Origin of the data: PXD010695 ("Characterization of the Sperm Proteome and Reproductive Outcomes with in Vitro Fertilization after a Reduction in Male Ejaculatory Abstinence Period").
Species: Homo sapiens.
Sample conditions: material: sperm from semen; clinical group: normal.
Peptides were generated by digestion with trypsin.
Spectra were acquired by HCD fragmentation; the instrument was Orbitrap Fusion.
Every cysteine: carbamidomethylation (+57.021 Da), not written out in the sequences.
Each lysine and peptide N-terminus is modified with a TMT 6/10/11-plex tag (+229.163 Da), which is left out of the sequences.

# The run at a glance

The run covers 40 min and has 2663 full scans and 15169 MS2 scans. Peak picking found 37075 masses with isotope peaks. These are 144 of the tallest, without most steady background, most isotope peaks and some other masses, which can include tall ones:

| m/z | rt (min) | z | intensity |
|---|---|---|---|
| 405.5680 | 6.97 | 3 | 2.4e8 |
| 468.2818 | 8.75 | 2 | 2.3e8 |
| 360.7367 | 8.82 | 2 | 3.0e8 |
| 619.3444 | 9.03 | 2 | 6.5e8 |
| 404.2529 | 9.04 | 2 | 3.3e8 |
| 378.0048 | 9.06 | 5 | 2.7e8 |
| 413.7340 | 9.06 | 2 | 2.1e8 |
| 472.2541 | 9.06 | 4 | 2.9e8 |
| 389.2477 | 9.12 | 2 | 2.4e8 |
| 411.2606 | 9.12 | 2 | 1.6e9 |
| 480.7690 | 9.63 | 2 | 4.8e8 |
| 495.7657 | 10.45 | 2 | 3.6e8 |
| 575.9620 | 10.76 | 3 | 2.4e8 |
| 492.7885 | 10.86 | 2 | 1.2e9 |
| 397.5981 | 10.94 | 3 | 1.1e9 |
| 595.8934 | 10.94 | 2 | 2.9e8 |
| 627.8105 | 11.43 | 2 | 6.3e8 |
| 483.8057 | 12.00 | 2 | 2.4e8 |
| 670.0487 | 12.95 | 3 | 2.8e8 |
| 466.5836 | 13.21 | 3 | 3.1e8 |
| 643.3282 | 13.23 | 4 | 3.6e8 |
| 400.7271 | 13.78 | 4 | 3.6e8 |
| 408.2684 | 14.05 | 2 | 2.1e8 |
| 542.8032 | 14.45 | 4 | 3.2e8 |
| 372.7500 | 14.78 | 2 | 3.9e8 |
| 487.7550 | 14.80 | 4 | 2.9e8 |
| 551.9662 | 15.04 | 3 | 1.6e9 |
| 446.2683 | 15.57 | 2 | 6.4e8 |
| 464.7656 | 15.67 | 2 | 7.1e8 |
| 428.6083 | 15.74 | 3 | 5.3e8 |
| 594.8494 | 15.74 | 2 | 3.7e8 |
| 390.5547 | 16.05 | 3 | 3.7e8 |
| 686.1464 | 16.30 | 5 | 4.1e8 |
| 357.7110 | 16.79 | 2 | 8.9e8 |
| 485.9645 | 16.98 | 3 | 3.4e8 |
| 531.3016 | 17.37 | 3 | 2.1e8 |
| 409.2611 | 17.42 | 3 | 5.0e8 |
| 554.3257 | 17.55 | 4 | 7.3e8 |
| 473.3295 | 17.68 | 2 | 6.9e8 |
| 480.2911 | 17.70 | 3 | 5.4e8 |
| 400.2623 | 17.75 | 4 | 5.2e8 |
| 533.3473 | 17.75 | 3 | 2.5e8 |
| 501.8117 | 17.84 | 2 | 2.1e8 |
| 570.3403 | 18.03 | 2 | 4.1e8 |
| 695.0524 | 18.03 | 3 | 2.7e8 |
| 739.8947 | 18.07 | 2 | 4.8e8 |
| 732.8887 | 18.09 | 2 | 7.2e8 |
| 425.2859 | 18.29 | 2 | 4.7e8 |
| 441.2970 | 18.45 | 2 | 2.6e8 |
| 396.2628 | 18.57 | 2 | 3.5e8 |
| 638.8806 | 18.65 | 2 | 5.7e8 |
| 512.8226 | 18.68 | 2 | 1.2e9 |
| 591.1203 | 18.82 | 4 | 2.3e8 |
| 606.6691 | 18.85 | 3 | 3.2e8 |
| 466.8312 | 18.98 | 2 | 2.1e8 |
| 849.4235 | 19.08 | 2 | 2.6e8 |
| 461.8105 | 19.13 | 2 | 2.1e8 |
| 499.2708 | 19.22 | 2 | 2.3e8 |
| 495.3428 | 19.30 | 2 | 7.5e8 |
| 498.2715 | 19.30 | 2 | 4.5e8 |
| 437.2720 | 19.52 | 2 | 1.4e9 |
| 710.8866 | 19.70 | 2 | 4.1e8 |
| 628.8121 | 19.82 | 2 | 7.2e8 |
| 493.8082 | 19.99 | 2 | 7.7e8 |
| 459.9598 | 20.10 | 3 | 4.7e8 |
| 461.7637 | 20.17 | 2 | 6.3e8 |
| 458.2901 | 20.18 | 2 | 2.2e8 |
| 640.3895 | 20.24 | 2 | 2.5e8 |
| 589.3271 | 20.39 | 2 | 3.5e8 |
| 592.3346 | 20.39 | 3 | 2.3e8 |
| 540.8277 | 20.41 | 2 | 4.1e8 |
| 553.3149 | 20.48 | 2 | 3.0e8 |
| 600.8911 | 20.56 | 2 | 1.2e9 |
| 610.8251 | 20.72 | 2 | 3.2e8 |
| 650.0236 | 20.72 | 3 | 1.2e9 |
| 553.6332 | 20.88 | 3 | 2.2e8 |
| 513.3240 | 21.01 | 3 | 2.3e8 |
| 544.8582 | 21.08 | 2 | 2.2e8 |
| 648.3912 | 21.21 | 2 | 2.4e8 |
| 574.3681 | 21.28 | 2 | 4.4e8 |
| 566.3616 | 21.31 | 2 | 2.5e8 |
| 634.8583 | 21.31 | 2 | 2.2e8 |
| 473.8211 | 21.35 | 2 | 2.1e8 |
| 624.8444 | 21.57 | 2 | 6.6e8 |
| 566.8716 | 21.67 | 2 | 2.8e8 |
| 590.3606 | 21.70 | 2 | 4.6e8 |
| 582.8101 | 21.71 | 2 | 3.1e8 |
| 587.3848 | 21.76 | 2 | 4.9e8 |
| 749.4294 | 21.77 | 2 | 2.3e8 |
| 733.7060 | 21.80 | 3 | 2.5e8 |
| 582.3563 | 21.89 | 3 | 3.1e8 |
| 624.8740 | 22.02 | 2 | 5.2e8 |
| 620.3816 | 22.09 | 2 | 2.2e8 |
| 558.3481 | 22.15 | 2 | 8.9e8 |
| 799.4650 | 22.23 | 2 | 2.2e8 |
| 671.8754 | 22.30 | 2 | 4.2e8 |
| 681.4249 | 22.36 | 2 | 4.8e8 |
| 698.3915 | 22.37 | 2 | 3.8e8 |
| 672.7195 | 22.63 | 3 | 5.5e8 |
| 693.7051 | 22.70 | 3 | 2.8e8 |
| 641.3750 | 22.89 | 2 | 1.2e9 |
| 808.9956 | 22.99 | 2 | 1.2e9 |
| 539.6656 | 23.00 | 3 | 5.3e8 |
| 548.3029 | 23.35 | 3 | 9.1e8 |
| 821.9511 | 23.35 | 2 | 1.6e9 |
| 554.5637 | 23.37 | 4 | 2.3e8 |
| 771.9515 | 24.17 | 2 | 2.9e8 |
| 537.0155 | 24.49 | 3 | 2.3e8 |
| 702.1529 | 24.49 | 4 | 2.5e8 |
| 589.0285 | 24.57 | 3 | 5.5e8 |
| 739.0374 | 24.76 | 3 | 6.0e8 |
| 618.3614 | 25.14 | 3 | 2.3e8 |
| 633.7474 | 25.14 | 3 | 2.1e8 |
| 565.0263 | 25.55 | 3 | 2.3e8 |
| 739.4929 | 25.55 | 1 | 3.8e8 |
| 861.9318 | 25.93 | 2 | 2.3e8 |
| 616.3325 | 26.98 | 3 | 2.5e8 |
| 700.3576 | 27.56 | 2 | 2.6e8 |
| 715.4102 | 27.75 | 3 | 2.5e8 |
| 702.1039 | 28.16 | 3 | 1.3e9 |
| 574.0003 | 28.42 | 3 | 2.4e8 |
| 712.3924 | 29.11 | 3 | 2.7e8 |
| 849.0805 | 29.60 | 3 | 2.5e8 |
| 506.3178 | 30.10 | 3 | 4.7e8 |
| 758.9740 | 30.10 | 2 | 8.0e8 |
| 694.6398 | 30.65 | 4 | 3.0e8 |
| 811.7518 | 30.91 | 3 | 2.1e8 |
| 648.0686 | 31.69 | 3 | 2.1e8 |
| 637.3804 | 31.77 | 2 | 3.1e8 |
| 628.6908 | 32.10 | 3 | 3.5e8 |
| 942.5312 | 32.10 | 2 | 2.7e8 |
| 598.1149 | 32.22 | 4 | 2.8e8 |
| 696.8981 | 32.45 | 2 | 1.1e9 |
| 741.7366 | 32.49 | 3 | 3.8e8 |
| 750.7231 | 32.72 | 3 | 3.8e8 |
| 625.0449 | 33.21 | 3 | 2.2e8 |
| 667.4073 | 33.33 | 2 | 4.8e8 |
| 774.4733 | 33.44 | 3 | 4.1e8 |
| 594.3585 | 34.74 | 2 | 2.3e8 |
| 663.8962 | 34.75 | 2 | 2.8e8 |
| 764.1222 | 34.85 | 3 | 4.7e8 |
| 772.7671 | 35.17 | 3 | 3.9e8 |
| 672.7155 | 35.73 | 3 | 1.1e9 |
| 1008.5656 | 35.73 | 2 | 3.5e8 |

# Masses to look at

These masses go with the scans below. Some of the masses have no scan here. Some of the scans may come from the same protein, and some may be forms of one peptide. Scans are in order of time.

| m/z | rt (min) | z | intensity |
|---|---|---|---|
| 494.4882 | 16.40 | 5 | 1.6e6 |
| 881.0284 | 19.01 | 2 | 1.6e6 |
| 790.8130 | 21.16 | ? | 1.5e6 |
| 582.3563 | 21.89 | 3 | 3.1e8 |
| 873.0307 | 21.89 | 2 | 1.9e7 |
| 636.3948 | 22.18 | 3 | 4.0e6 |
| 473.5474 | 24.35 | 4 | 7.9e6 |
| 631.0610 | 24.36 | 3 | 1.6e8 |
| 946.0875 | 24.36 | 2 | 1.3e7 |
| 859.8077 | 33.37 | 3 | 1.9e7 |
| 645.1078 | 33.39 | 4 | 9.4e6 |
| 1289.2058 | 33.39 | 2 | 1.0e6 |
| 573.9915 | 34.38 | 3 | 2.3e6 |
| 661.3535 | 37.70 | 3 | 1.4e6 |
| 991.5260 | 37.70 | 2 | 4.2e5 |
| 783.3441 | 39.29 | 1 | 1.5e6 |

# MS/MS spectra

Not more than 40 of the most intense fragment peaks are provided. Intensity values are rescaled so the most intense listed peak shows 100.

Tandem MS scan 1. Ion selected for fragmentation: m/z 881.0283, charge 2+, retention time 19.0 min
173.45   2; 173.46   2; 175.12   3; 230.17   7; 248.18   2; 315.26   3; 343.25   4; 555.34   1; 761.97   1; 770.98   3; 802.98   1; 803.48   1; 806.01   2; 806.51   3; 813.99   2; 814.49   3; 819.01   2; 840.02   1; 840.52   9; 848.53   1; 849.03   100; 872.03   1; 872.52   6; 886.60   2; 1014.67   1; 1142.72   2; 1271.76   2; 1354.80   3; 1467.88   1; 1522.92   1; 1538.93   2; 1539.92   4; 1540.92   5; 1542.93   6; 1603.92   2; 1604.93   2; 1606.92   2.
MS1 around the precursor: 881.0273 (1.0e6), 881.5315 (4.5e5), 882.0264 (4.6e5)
Rank 1: LM[Oxidation]EQQGALLKR
Assignment confidence: good
Fragment annotation:
173.45   2 <?>; 173.46   2 <?>; 175.12   3 <y1>; 230.17   7 <whole tag>; 248.18   2 <?>; 315.26   3 <a1>; 343.25   4 <b1>; 555.34   1 <b3-CH4SO>; 761.97   1 <?>; 770.98   3 <?>; 802.98   1 <?>; 803.48   1 <?>; 806.01   2 <?>; 806.51   3 <?>; 813.99   2 <?>; 814.49   3 <?>; 819.01   2 <?>; 840.02   1 <?>; 840.52   9 <?>; 848.53   1 <?>; 849.03   100 <p-CH4SO 2+>; 872.03   1 <p-H2O 2+>; 872.52   6 <p-NH3 2+>; 886.60   2 <y6>; 1014.67   1 <y7>; 1142.72   2 <y8>; 1271.76   2 <y9>; 1354.80   3 <y10-CH4SO>; 1467.88   1 <?>; 1522.92   1 <?>; 1538.93   2 <?>; 1539.92   4 <?>; 1540.92   5 <?>; 1542.93   6 <?>; 1603.92   2 <?>; 1604.93   2 <?>; 1606.92   2 <?>.

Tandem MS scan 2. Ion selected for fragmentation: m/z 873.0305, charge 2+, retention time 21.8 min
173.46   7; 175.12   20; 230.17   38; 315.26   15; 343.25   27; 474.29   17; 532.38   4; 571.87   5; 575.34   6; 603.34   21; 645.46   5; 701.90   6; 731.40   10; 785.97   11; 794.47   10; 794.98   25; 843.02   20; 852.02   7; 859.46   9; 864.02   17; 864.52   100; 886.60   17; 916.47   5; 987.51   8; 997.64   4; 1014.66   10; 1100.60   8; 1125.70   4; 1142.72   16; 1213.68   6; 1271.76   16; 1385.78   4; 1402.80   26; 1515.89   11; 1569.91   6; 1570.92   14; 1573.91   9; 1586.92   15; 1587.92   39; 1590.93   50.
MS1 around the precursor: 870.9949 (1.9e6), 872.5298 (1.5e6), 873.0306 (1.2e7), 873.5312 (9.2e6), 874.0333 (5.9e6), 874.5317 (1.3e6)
Relative to scan 1, this peptide measures about 16.00 Da lighter. Shared peaks include that scan's b1, y1, y6, y7, y8 and y9.
Rank 1: LMEQQGALLKR
Assignment confidence: firm
Fragment annotation:
173.46   7 <?>; 175.12   20 <y1>; 230.17   38 <whole tag>; 315.26   15 <a1>; 343.25   27 <b1>; 474.29   17 <b2>; 532.38   4 <y2>; 571.87   5 <y8 2+>; 575.34   6 <a3>; 603.34   21 <b3>; 645.46   5 <y3>; 701.90   6 <y10 2+>; 731.40   10 <b4>; 785.97   11 <b10 2+>; 794.47   10 <?>; 794.98   25 <?>; 843.02   20 <?>; 852.02   7 <?>; 859.46   9 <b5>; 864.02   17 <p-H2O 2+>; 864.52   100 <p-NH3 2+>; 886.60   17 <y6>; 916.47   5 <b6>; 987.51   8 <b7>; 997.64   4 <y7-NH3>; 1014.66   10 <y7>; 1100.60   8 <b8>; 1125.70   4 <y8-NH3>; 1142.72   16 <y8>; 1213.68   6 <b9>; 1271.76   16 <y9>; 1385.78   4 <y10-NH3>; 1402.80   26 <y10>; 1515.89   11 <?>; 1569.91   6 <?>; 1570.92   14 <?>; 1573.91   9 <?>; 1586.92   15 <?>; 1587.92   39 <?>; 1590.93   50 <?>.

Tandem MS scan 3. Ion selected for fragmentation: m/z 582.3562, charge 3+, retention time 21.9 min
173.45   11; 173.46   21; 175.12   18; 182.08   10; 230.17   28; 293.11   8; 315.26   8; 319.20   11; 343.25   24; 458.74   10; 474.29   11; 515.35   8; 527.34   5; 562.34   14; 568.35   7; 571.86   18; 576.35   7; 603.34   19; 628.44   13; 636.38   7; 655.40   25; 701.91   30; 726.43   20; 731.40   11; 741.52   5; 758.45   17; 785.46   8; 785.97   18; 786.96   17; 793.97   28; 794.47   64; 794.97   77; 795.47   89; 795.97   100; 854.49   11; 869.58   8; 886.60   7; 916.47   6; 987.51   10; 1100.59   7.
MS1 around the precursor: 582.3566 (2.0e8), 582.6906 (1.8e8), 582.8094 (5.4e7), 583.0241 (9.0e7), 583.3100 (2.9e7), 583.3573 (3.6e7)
The same neutral mass as scan 2, at another charge and at about the same time. The peaks in common include that scan's b6, b7, b8, b10 2+, y1, y6, y8 2+ and y10 2+.
Rank 1: LMEQQGALLKR
Assignment confidence: firm
Fragment annotation:
173.45   11 <?>; 173.46   21 <?>; 175.12   18 <y1>; 182.08   10 <?>; 230.17   28 <whole tag>; 293.11   8 <?>; 315.26   8 <a1>; 319.20   11 <?>; 343.25   24 <b1>; 458.74   10 <?>; 474.29   11 <b2>; 515.35   8 <y2-NH3>; 527.34   5 <?>; 562.34   14 <?>; 568.35   7 <?>; 571.86   18 <y8 2+>; 576.35   7 <p-H2O 3+>; 603.34   19 <b3>; 628.44   13 <y3-NH3>; 636.38   7 <y9 2+>; 655.40   25 <?>; 701.91   30 <y10 2+>; 726.43   20 <?>; 731.40   11 <b4>; 741.52   5 <y4-NH3>; 758.45   17 <?>; 785.46   8 <?>; 785.97   18 <b10 2+>; 786.96   17 <?>; 793.97   28 <?>; 794.47   64 <?>; 794.97   77 <?>; 795.47   89 <?>; 795.97   100 <?>; 854.49   11 <?>; 869.58   8 <y6-NH3>; 886.60   7 <y6>; 916.47   6 <b6>; 987.51   10 <b7>; 1100.59   7 <b8>.

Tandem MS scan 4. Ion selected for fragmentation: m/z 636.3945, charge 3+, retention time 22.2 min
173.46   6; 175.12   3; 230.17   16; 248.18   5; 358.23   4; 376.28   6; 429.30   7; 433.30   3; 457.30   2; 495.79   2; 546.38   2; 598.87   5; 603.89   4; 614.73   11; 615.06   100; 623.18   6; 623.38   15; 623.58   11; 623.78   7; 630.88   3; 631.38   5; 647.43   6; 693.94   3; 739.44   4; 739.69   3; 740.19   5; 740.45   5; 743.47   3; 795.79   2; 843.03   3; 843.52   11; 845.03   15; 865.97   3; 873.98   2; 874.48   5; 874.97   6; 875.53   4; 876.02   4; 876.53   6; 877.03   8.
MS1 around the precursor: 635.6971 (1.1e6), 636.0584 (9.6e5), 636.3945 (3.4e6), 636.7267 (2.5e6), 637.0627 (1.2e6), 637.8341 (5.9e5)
Rank 1: QVM[Oxidation]ALKDTIGK
Assignment confidence: good
Fragment annotation:
173.46   6 <?>; 175.12   3 <?>; 230.17   16 <whole tag>; 248.18   5 <?>; 358.23   4 <b1>; 376.28   6 <y1>; 429.30   7 <a2>; 433.30   3 <y2>; 457.30   2 <b2>; 495.79   2 <?>; 546.38   2 <y3>; 598.87   5 <?>; 603.89   4 <?>; 614.73   11 <?>; 615.06   100 <p-CH4SO 3+>; 623.18   6 <?>; 623.38   15 <?>; 623.58   11 <?>; 623.78   7 <?>; 630.88   3 <b7 2+>; 631.38   5 <b7 2+ M+1>; 647.43   6 <y4>; 693.94   3 <?>; 739.44   4 <?>; 739.69   3 <?>; 740.19   5 <?>; 740.45   5 <?>; 743.47   3 <?>; 795.79   2 <?>; 843.03   3 <?>; 843.52   11 <?>; 845.03   15 <?>; 865.97   3 <?>; 873.98   2 <?>; 874.48   5 <?>; 874.97   6 <?>; 875.53   4 <?>; 876.02   4 <?>; 876.53   6 <?>; 877.03   8 <?>.

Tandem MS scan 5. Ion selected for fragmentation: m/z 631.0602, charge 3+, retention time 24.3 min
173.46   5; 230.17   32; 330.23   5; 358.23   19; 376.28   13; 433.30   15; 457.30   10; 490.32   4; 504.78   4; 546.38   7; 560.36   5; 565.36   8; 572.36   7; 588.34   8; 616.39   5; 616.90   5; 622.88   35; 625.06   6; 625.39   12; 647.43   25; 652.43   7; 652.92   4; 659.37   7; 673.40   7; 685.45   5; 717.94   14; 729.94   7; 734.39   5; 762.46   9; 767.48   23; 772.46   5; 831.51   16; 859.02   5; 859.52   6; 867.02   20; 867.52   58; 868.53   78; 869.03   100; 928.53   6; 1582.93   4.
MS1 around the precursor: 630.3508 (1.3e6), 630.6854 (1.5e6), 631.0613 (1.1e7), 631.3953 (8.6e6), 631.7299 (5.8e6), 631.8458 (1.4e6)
Relative to scan 4, this peptide measures about 16.00 Da lighter. Recurring here: that scan's b1, b2, y1, y2, y3 and y4. Moved by the same mass, divided by the ion's charge: that scan's b7 2+ to 622.88.
Rank 1: QVMALKDTIGK
Assignment confidence: firm
Fragment annotation:
173.46   5 <?>; 230.17   32 <whole tag>; 330.23   5 <a1>; 358.23   19 <b1>; 376.28   13 <y1>; 433.30   15 <y2>; 457.30   10 <b2>; 490.32   4 <?>; 504.78   4 <?>; 546.38   7 <y3>; 560.36   5 <y6 2+>; 565.36   8 <b6 2+>; 572.36   7 <?>; 588.34   8 <b3>; 616.39   5 <?>; 616.90   5 <y7 2+>; 622.88   35 <b7 2+>; 625.06   6 <p-H2O 3+>; 625.39   12 <p-NH3 3+>; 647.43   25 <y4>; 652.43   7 <?>; 652.92   4 <?>; 659.37   7 <b4>; 673.40   7 <b8 2+>; 685.45   5 <?>; 717.94   14 <y9 2+>; 729.94   7 <b9 2+>; 734.39   5 <?>; 762.46   9 <y5>; 767.48   23 <y10 2+>; 772.46   5 <b5>; 831.51   16 <?>; 859.02   5 <?>; 859.52   6 <?>; 867.02   20 <?>; 867.52   58 <?>; 868.53   78 <?>; 869.03   100 <?>; 928.53   6 <?>; 1582.93   4 <?>.

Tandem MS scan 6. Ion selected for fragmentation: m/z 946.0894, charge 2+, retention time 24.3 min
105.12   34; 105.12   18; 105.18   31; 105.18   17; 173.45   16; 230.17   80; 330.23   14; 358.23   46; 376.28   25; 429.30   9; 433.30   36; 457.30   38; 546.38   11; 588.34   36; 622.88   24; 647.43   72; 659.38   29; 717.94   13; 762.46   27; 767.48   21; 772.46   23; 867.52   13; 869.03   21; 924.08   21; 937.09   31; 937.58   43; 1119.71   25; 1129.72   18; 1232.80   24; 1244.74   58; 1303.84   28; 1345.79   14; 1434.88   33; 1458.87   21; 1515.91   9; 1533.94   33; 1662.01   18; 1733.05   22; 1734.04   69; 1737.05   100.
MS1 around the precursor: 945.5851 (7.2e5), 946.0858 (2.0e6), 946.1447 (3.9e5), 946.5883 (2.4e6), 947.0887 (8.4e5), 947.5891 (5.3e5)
The same neutral mass as scan 5, at another charge and at about the same time. Recurring here: scan 5's b7 2+, y1, y2, y3, y4, y5, y9 2+ and y10 2+.
Rank 1: QVMALKDTIGK
Assignment confidence: firm
Fragment annotation:
105.12   34 <?>; 105.12   18 <?>; 105.18   31 <?>; 105.18   17 <?>; 173.45   16 <?>; 230.17   80 <whole tag>; 330.23   14 <a1>; 358.23   46 <b1>; 376.28   25 <y1>; 429.30   9 <a2>; 433.30   36 <y2>; 457.30   38 <b2>; 546.38   11 <y3>; 588.34   36 <b3>; 622.88   24 <b7 2+>; 647.43   72 <y4>; 659.38   29 <b4>; 717.94   13 <y9 2+>; 762.46   27 <y5>; 767.48   21 <y10 2+>; 772.46   23 <b5>; 867.52   13 <?>; 869.03   21 <?>; 924.08   21 <?>; 937.09   31 <?>; 937.58   43 <?>; 1119.71   25 <y6>; 1129.72   18 <b6>; 1232.80   24 <y7>; 1244.74   58 <b7>; 1303.84   28 <y8>; 1345.79   14 <b8>; 1434.88   33 <y9>; 1458.87   21 <b9>; 1515.91   9 <b10>; 1533.94   33 <y10>; 1662.01   18 <?>; 1733.05   22 <?>; 1734.04   69 <?>; 1737.05   100 <?>.

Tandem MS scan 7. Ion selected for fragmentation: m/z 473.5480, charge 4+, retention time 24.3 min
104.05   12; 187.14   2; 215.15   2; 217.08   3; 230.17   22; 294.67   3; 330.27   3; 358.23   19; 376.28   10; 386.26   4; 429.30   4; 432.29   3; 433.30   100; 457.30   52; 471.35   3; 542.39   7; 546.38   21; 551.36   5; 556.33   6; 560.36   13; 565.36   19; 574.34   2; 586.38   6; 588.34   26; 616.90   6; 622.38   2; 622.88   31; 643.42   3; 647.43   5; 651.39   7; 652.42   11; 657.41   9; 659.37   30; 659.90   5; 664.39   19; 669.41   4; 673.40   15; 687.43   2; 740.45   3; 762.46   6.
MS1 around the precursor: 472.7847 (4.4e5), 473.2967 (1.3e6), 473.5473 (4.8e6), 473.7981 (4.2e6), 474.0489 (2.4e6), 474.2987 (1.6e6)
Same neutral mass as scan 6, in a different charge state and at about the same time. The peaks in common include scan 6's b3, b4, b7 2+, y1, y2, y3, y4 and y5.
Rank 1: QVMALKDTIGK
Assignment confidence: firm
Fragment annotation:
104.05   12 <immonium M>; 187.14   2 <?>; 215.15   2 <?>; 217.08   3 <internal DT>; 230.17   22 <whole tag>; 294.67   3 <?>; 330.27   3 <?>; 358.23   19 <b1>; 376.28   10 <y1>; 386.26   4 <?>; 429.30   4 <a2>; 432.29   3 <?>; 433.30   100 <y2>; 457.30   52 <b2>; 471.35   3 <internal LK>; 542.39   7 <internal ALK>; 546.38   21 <y3>; 551.36   5 <y6-H2O 2+>; 556.33   6 <internal KDT-H2O>; 560.36   13 <y6 2+>; 565.36   19 <b6 2+>; 574.34   2 <internal KDT>; 586.38   6 <internal LKD>; 588.34   26 <b3>; 616.90   6 <y7 2+>; 622.38   2 <?>; 622.88   31 <b7 2+>; 643.42   3 <y8-H2O 2+>; 647.43   5 <y4>; 651.39   7 <?>; 652.42   11 <y8 2+>; 657.41   9 <internal ALKD>; 659.37   30 <b4>; 659.90   5 <?>; 664.39   19 <b8-H2O 2+>; 669.41   4 <?>; 673.40   15 <b8 2+>; 687.43   2 <internal LKDT>; 740.45   3 <?>; 762.46   6 <y5>.

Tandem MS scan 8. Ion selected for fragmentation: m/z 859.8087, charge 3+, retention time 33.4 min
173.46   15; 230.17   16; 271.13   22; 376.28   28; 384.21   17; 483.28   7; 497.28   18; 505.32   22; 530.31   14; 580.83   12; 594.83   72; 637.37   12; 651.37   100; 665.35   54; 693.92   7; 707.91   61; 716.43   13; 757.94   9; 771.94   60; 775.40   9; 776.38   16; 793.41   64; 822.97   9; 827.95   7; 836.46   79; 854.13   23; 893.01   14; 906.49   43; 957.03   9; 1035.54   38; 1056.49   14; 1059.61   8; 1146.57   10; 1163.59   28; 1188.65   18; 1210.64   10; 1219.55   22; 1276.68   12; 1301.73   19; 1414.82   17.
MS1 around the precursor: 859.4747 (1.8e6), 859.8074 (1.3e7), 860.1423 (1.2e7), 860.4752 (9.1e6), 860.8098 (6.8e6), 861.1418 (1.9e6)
Rank 1: DKEVEELLQEIQCEK
Assignment confidence: firm
Fragment annotation:
173.46   15 <?>; 230.17   16 <whole tag>; 271.13   22 <?>; 376.28   28 <y1>; 384.21   17 <?>; 483.28   7 <?>; 497.28   18 <?>; 505.32   22 <y2>; 530.31   14 <b5 2+>; 580.83   12 <?>; 594.83   72 <b6 2+>; 637.37   12 <?>; 651.37   100 <b7 2+>; 665.35   54 <y3>; 693.92   7 <?>; 707.91   61 <b8 2+>; 716.43   13 <?>; 757.94   9 <?>; 771.94   60 <b9 2+>; 775.40   9 <y4-H2O>; 776.38   16 <y4-NH3>; 793.41   64 <y4>; 822.97   9 <?>; 827.95   7 <b10-NH3 2+>; 836.46   79 <b10 2+>; 854.13   23 <p-NH3 3+>; 893.01   14 <b11 2+>; 906.49   43 <y5>; 957.03   9 <b12 2+>; 1035.54   38 <y6>; 1056.49   14 <?>; 1059.61   8 <b5>; 1146.57   10 <y7-NH3>; 1163.59   28 <y7>; 1188.65   18 <b6>; 1210.64   10 <?>; 1219.55   22 <?>; 1276.68   12 <y8>; 1301.73   19 <b7>; 1414.82   17 <b8>.

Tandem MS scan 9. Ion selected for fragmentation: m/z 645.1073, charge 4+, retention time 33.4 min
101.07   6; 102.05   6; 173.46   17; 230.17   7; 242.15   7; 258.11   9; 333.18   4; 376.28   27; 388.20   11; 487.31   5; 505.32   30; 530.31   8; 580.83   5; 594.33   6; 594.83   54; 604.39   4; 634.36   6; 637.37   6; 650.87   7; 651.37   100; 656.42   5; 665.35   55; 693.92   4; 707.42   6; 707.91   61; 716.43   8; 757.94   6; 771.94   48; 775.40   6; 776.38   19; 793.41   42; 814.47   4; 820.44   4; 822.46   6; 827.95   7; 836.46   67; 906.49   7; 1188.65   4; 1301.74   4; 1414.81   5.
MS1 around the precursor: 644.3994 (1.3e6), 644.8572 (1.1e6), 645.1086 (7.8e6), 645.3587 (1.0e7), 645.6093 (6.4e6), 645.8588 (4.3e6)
Same neutral mass as scan 8, at another charge and at about the same time. Recurring here: scan 8's b8 2+, b9 2+, b10 2+, y1, y2, y3, y4 and y5.
Rank 1: DKEVEELLQEIQCEK
Assignment confidence: firm
Fragment annotation:
101.07   6 <immonium Q>; 102.05   6 <immonium E>; 173.46   17 <?>; 230.17   7 <whole tag>; 242.15   7 <internal LQ>; 258.11   9 <internal QE>; 333.18   4 <y3 2+>; 376.28   27 <y1>; 388.20   11 <y4-H2O 2+>; 487.31   5 <y2-H2O>; 505.32   30 <y2>; 530.31   8 <b5 2+>; 580.83   5 <?>; 594.33   6 <?>; 594.83   54 <b6 2+>; 604.39   4 <?>; 634.36   6 <?>; 637.37   6 <?>; 650.87   7 <?>; 651.37   100 <b7 2+>; 656.42   5 <?>; 665.35   55 <y3>; 693.92   4 <?>; 707.42   6 <?>; 707.91   61 <b8 2+>; 716.43   8 <?>; 757.94   6 <?>; 771.94   48 <b9 2+>; 775.40   6 <y4-H2O>; 776.38   19 <y4-NH3>; 793.41   42 <y4>; 814.47   4 <b3-NH3>; 820.44   4 <?>; 822.46   6 <?>; 827.95   7 <b10-NH3 2+>; 836.46   67 <b10 2+>; 906.49   7 <y5>; 1188.65   4 <b6>; 1301.74   4 <b7>; 1414.81   5 <b8>.

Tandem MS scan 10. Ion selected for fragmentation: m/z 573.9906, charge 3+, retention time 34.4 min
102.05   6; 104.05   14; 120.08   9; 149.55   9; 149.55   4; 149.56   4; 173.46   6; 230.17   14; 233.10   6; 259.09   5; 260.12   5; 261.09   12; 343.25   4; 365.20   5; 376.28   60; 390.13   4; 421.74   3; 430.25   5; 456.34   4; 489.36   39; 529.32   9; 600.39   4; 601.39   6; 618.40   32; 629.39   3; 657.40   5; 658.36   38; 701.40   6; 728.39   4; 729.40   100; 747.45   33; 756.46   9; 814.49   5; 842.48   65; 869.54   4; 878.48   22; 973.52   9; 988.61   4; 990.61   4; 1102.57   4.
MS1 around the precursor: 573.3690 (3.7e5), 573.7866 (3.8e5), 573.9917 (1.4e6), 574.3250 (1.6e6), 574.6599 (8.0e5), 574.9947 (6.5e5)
Rank 1: AEVEAIMEQ[Deamidated]LK
Assignment confidence: firm
Fragment annotation:
102.05   6 <immonium E>; 104.05   14 <immonium M>; 120.08   9 <?>; 149.55   9 <?>; 149.55   4 <?>; 149.56   4 <?>; 173.46   6 <?>; 230.17   14 <whole tag>; 233.10   6 <internal ME-CO>; 259.09   5 <internal EQ[Deamidated]>; 260.12   5 <?>; 261.09   12 <internal ME>; 343.25   4 <?>; 365.20   5 <?>; 376.28   60 <y1>; 390.13   4 <internal MEQ[Deamidated]>; 421.74   3 <?>; 430.25   5 <b2>; 456.34   4 <?>; 489.36   39 <y2>; 529.32   9 <b3>; 600.39   4 <y3-H2O>; 601.39   6 <?>; 618.40   32 <y3>; 629.39   3 <?>; 657.40   5 <?>; 658.36   38 <b4>; 701.40   6 <a5>; 728.39   4 <?>; 729.40   100 <b5>; 747.45   33 <y4>; 756.46   9 <?>; 814.49   5 <a6>; 842.48   65 <b6>; 869.54   4 <?>; 878.48   22 <y5>; 973.52   9 <b7>; 988.61   4 <?>; 990.61   4 <?>; 1102.57   4 <b8>.

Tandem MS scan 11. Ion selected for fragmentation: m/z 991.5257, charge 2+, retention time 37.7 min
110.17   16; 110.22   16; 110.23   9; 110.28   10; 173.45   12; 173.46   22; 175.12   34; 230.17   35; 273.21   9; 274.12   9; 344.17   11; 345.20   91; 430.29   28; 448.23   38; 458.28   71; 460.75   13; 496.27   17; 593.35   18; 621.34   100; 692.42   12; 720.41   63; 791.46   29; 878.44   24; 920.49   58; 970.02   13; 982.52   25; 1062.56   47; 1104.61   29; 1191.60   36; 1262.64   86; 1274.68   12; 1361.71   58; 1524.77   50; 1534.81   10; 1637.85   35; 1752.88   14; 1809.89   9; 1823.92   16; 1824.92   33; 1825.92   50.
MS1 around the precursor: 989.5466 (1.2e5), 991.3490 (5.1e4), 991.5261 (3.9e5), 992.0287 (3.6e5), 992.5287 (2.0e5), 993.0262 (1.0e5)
Rank 1: DLYVAEALSTLESWR
Assignment confidence: firm
Fragment annotation:
110.17   16 <?>; 110.22   16 <?>; 110.23   9 <?>; 110.28   10 <?>; 173.45   12 <?>; 173.46   22 <?>; 175.12   34 <y1>; 230.17   35 <whole tag>; 273.21   9 <?>; 274.12   9 <internal SW>; 344.17   11 <y2-NH3>; 345.20   91 <b1>; 430.29   28 <a2>; 448.23   38 <y3>; 458.28   71 <b2>; 460.75   13 <?>; 496.27   17 <y8 2+>; 593.35   18 <a3>; 621.34   100 <b3>; 692.42   12 <a4>; 720.41   63 <b4>; 791.46   29 <?>; 878.44   24 <y7>; 920.49   58 <b6>; 970.02   13 <?>; 982.52   25 <p-H2O 2+>; 1062.56   47 <y9>; 1104.61   29 <b8>; 1191.60   36 <y10>; 1262.64   86 <y11>; 1274.68   12 <b10-H2O>; 1361.71   58 <y12>; 1524.77   50 <y13>; 1534.81   10 <b12>; 1637.85   35 <y14>; 1752.88   14 <?>; 1809.89   9 <?>; 1823.92   16 <?>; 1824.92   33 <?>; 1825.92   50 <?>.

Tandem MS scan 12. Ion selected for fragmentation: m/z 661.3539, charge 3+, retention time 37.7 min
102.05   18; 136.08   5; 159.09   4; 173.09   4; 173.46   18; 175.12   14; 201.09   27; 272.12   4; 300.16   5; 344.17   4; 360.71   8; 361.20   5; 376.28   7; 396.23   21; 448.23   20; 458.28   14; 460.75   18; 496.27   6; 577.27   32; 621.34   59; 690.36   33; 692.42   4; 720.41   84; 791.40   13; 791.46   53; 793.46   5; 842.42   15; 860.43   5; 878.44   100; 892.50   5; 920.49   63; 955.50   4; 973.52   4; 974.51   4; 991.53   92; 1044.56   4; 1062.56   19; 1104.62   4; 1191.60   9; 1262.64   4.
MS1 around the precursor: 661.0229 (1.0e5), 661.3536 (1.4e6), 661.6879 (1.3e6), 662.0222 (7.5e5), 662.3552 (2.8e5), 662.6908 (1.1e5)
The same neutral mass as scan 11, in a different charge state and at about the same time. Shared peaks include scan 11's b8, y1, y3, y7, y8 2+, y9, y10 and y11.
Rank 1: DLYVAEALSTLESWR
Assignment confidence: firm
Fragment annotation:
102.05   18 <immonium E>; 136.08   5 <immonium Y>; 159.09   4 <immonium W>; 173.09   4 <internal AE-CO>; 173.46   18 <?>; 175.12   14 <y1>; 201.09   27 <internal AE>; 272.12   4 <internal AEA>; 300.16   5 <internal VAE>; 344.17   4 <y2-NH3>; 360.71   8 <?>; 361.20   5 <y2>; 376.28   7 <?>; 396.23   21 <?>; 448.23   20 <y3>; 458.28   14 <b2>; 460.75   18 <?>; 496.27   6 <y8 2+>; 577.27   32 <y4>; 621.34   59 <b3>; 690.36   33 <y5>; 692.42   4 <a4>; 720.41   84 <b4>; 791.40   13 <?>; 791.46   53 <?>; 793.46   5 <?>; 842.42   15 <?>; 860.43   5 <y7-H2O>; 878.44   100 <y7>; 892.50   5 <a6>; 920.49   63 <b6>; 955.50   4 <?>; 973.52   4 <b7-H2O>; 974.51   4 <?>; 991.53   92 <b7>; 1044.56   4 <y9-H2O>; 1062.56   19 <y9>; 1104.62   4 <b8>; 1191.60   9 <y10>; 1262.64   4 <y11>.

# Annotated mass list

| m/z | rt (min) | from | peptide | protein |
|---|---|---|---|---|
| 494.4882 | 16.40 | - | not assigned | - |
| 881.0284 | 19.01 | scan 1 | LM[Oxidation]EQQGALLKR | ODF2 |
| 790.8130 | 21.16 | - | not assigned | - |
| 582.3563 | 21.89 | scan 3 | LMEQQGALLKR | ODF2 |
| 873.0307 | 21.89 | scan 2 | LMEQQGALLKR | ODF2 |
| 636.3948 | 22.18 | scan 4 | QVM[Oxidation]ALKDTIGK | ODF2 |
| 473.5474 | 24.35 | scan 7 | QVMALKDTIGK | ODF2 |
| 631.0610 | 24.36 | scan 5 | QVMALKDTIGK | ODF2 |
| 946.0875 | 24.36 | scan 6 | QVMALKDTIGK | ODF2 |
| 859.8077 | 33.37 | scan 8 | DKEVEELLQEIQCEK | ODF2 |
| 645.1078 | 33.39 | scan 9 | DKEVEELLQEIQCEK | ODF2 |
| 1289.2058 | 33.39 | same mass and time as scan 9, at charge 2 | DKEVEELLQEIQCEK | ODF2 |
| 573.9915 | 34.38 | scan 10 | AEVEAIMEQ[Deamidated]LK | ODF2 |
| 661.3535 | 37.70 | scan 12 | DLYVAEALSTLESWR | ODF2 |
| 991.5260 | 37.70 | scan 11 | DLYVAEALSTLESWR | ODF2 |
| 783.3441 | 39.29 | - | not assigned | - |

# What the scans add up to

- Scans 1, 2, 3, 4, 5, 6, 7, 8, 9, 10, 11 and 12: 5 peptides of Outer dense fiber protein 2 (ODF2, Q5BJF6). These scans cover residues 224-234, 286-296, 315-329, 379-389 and 431-445 of its 829 residues.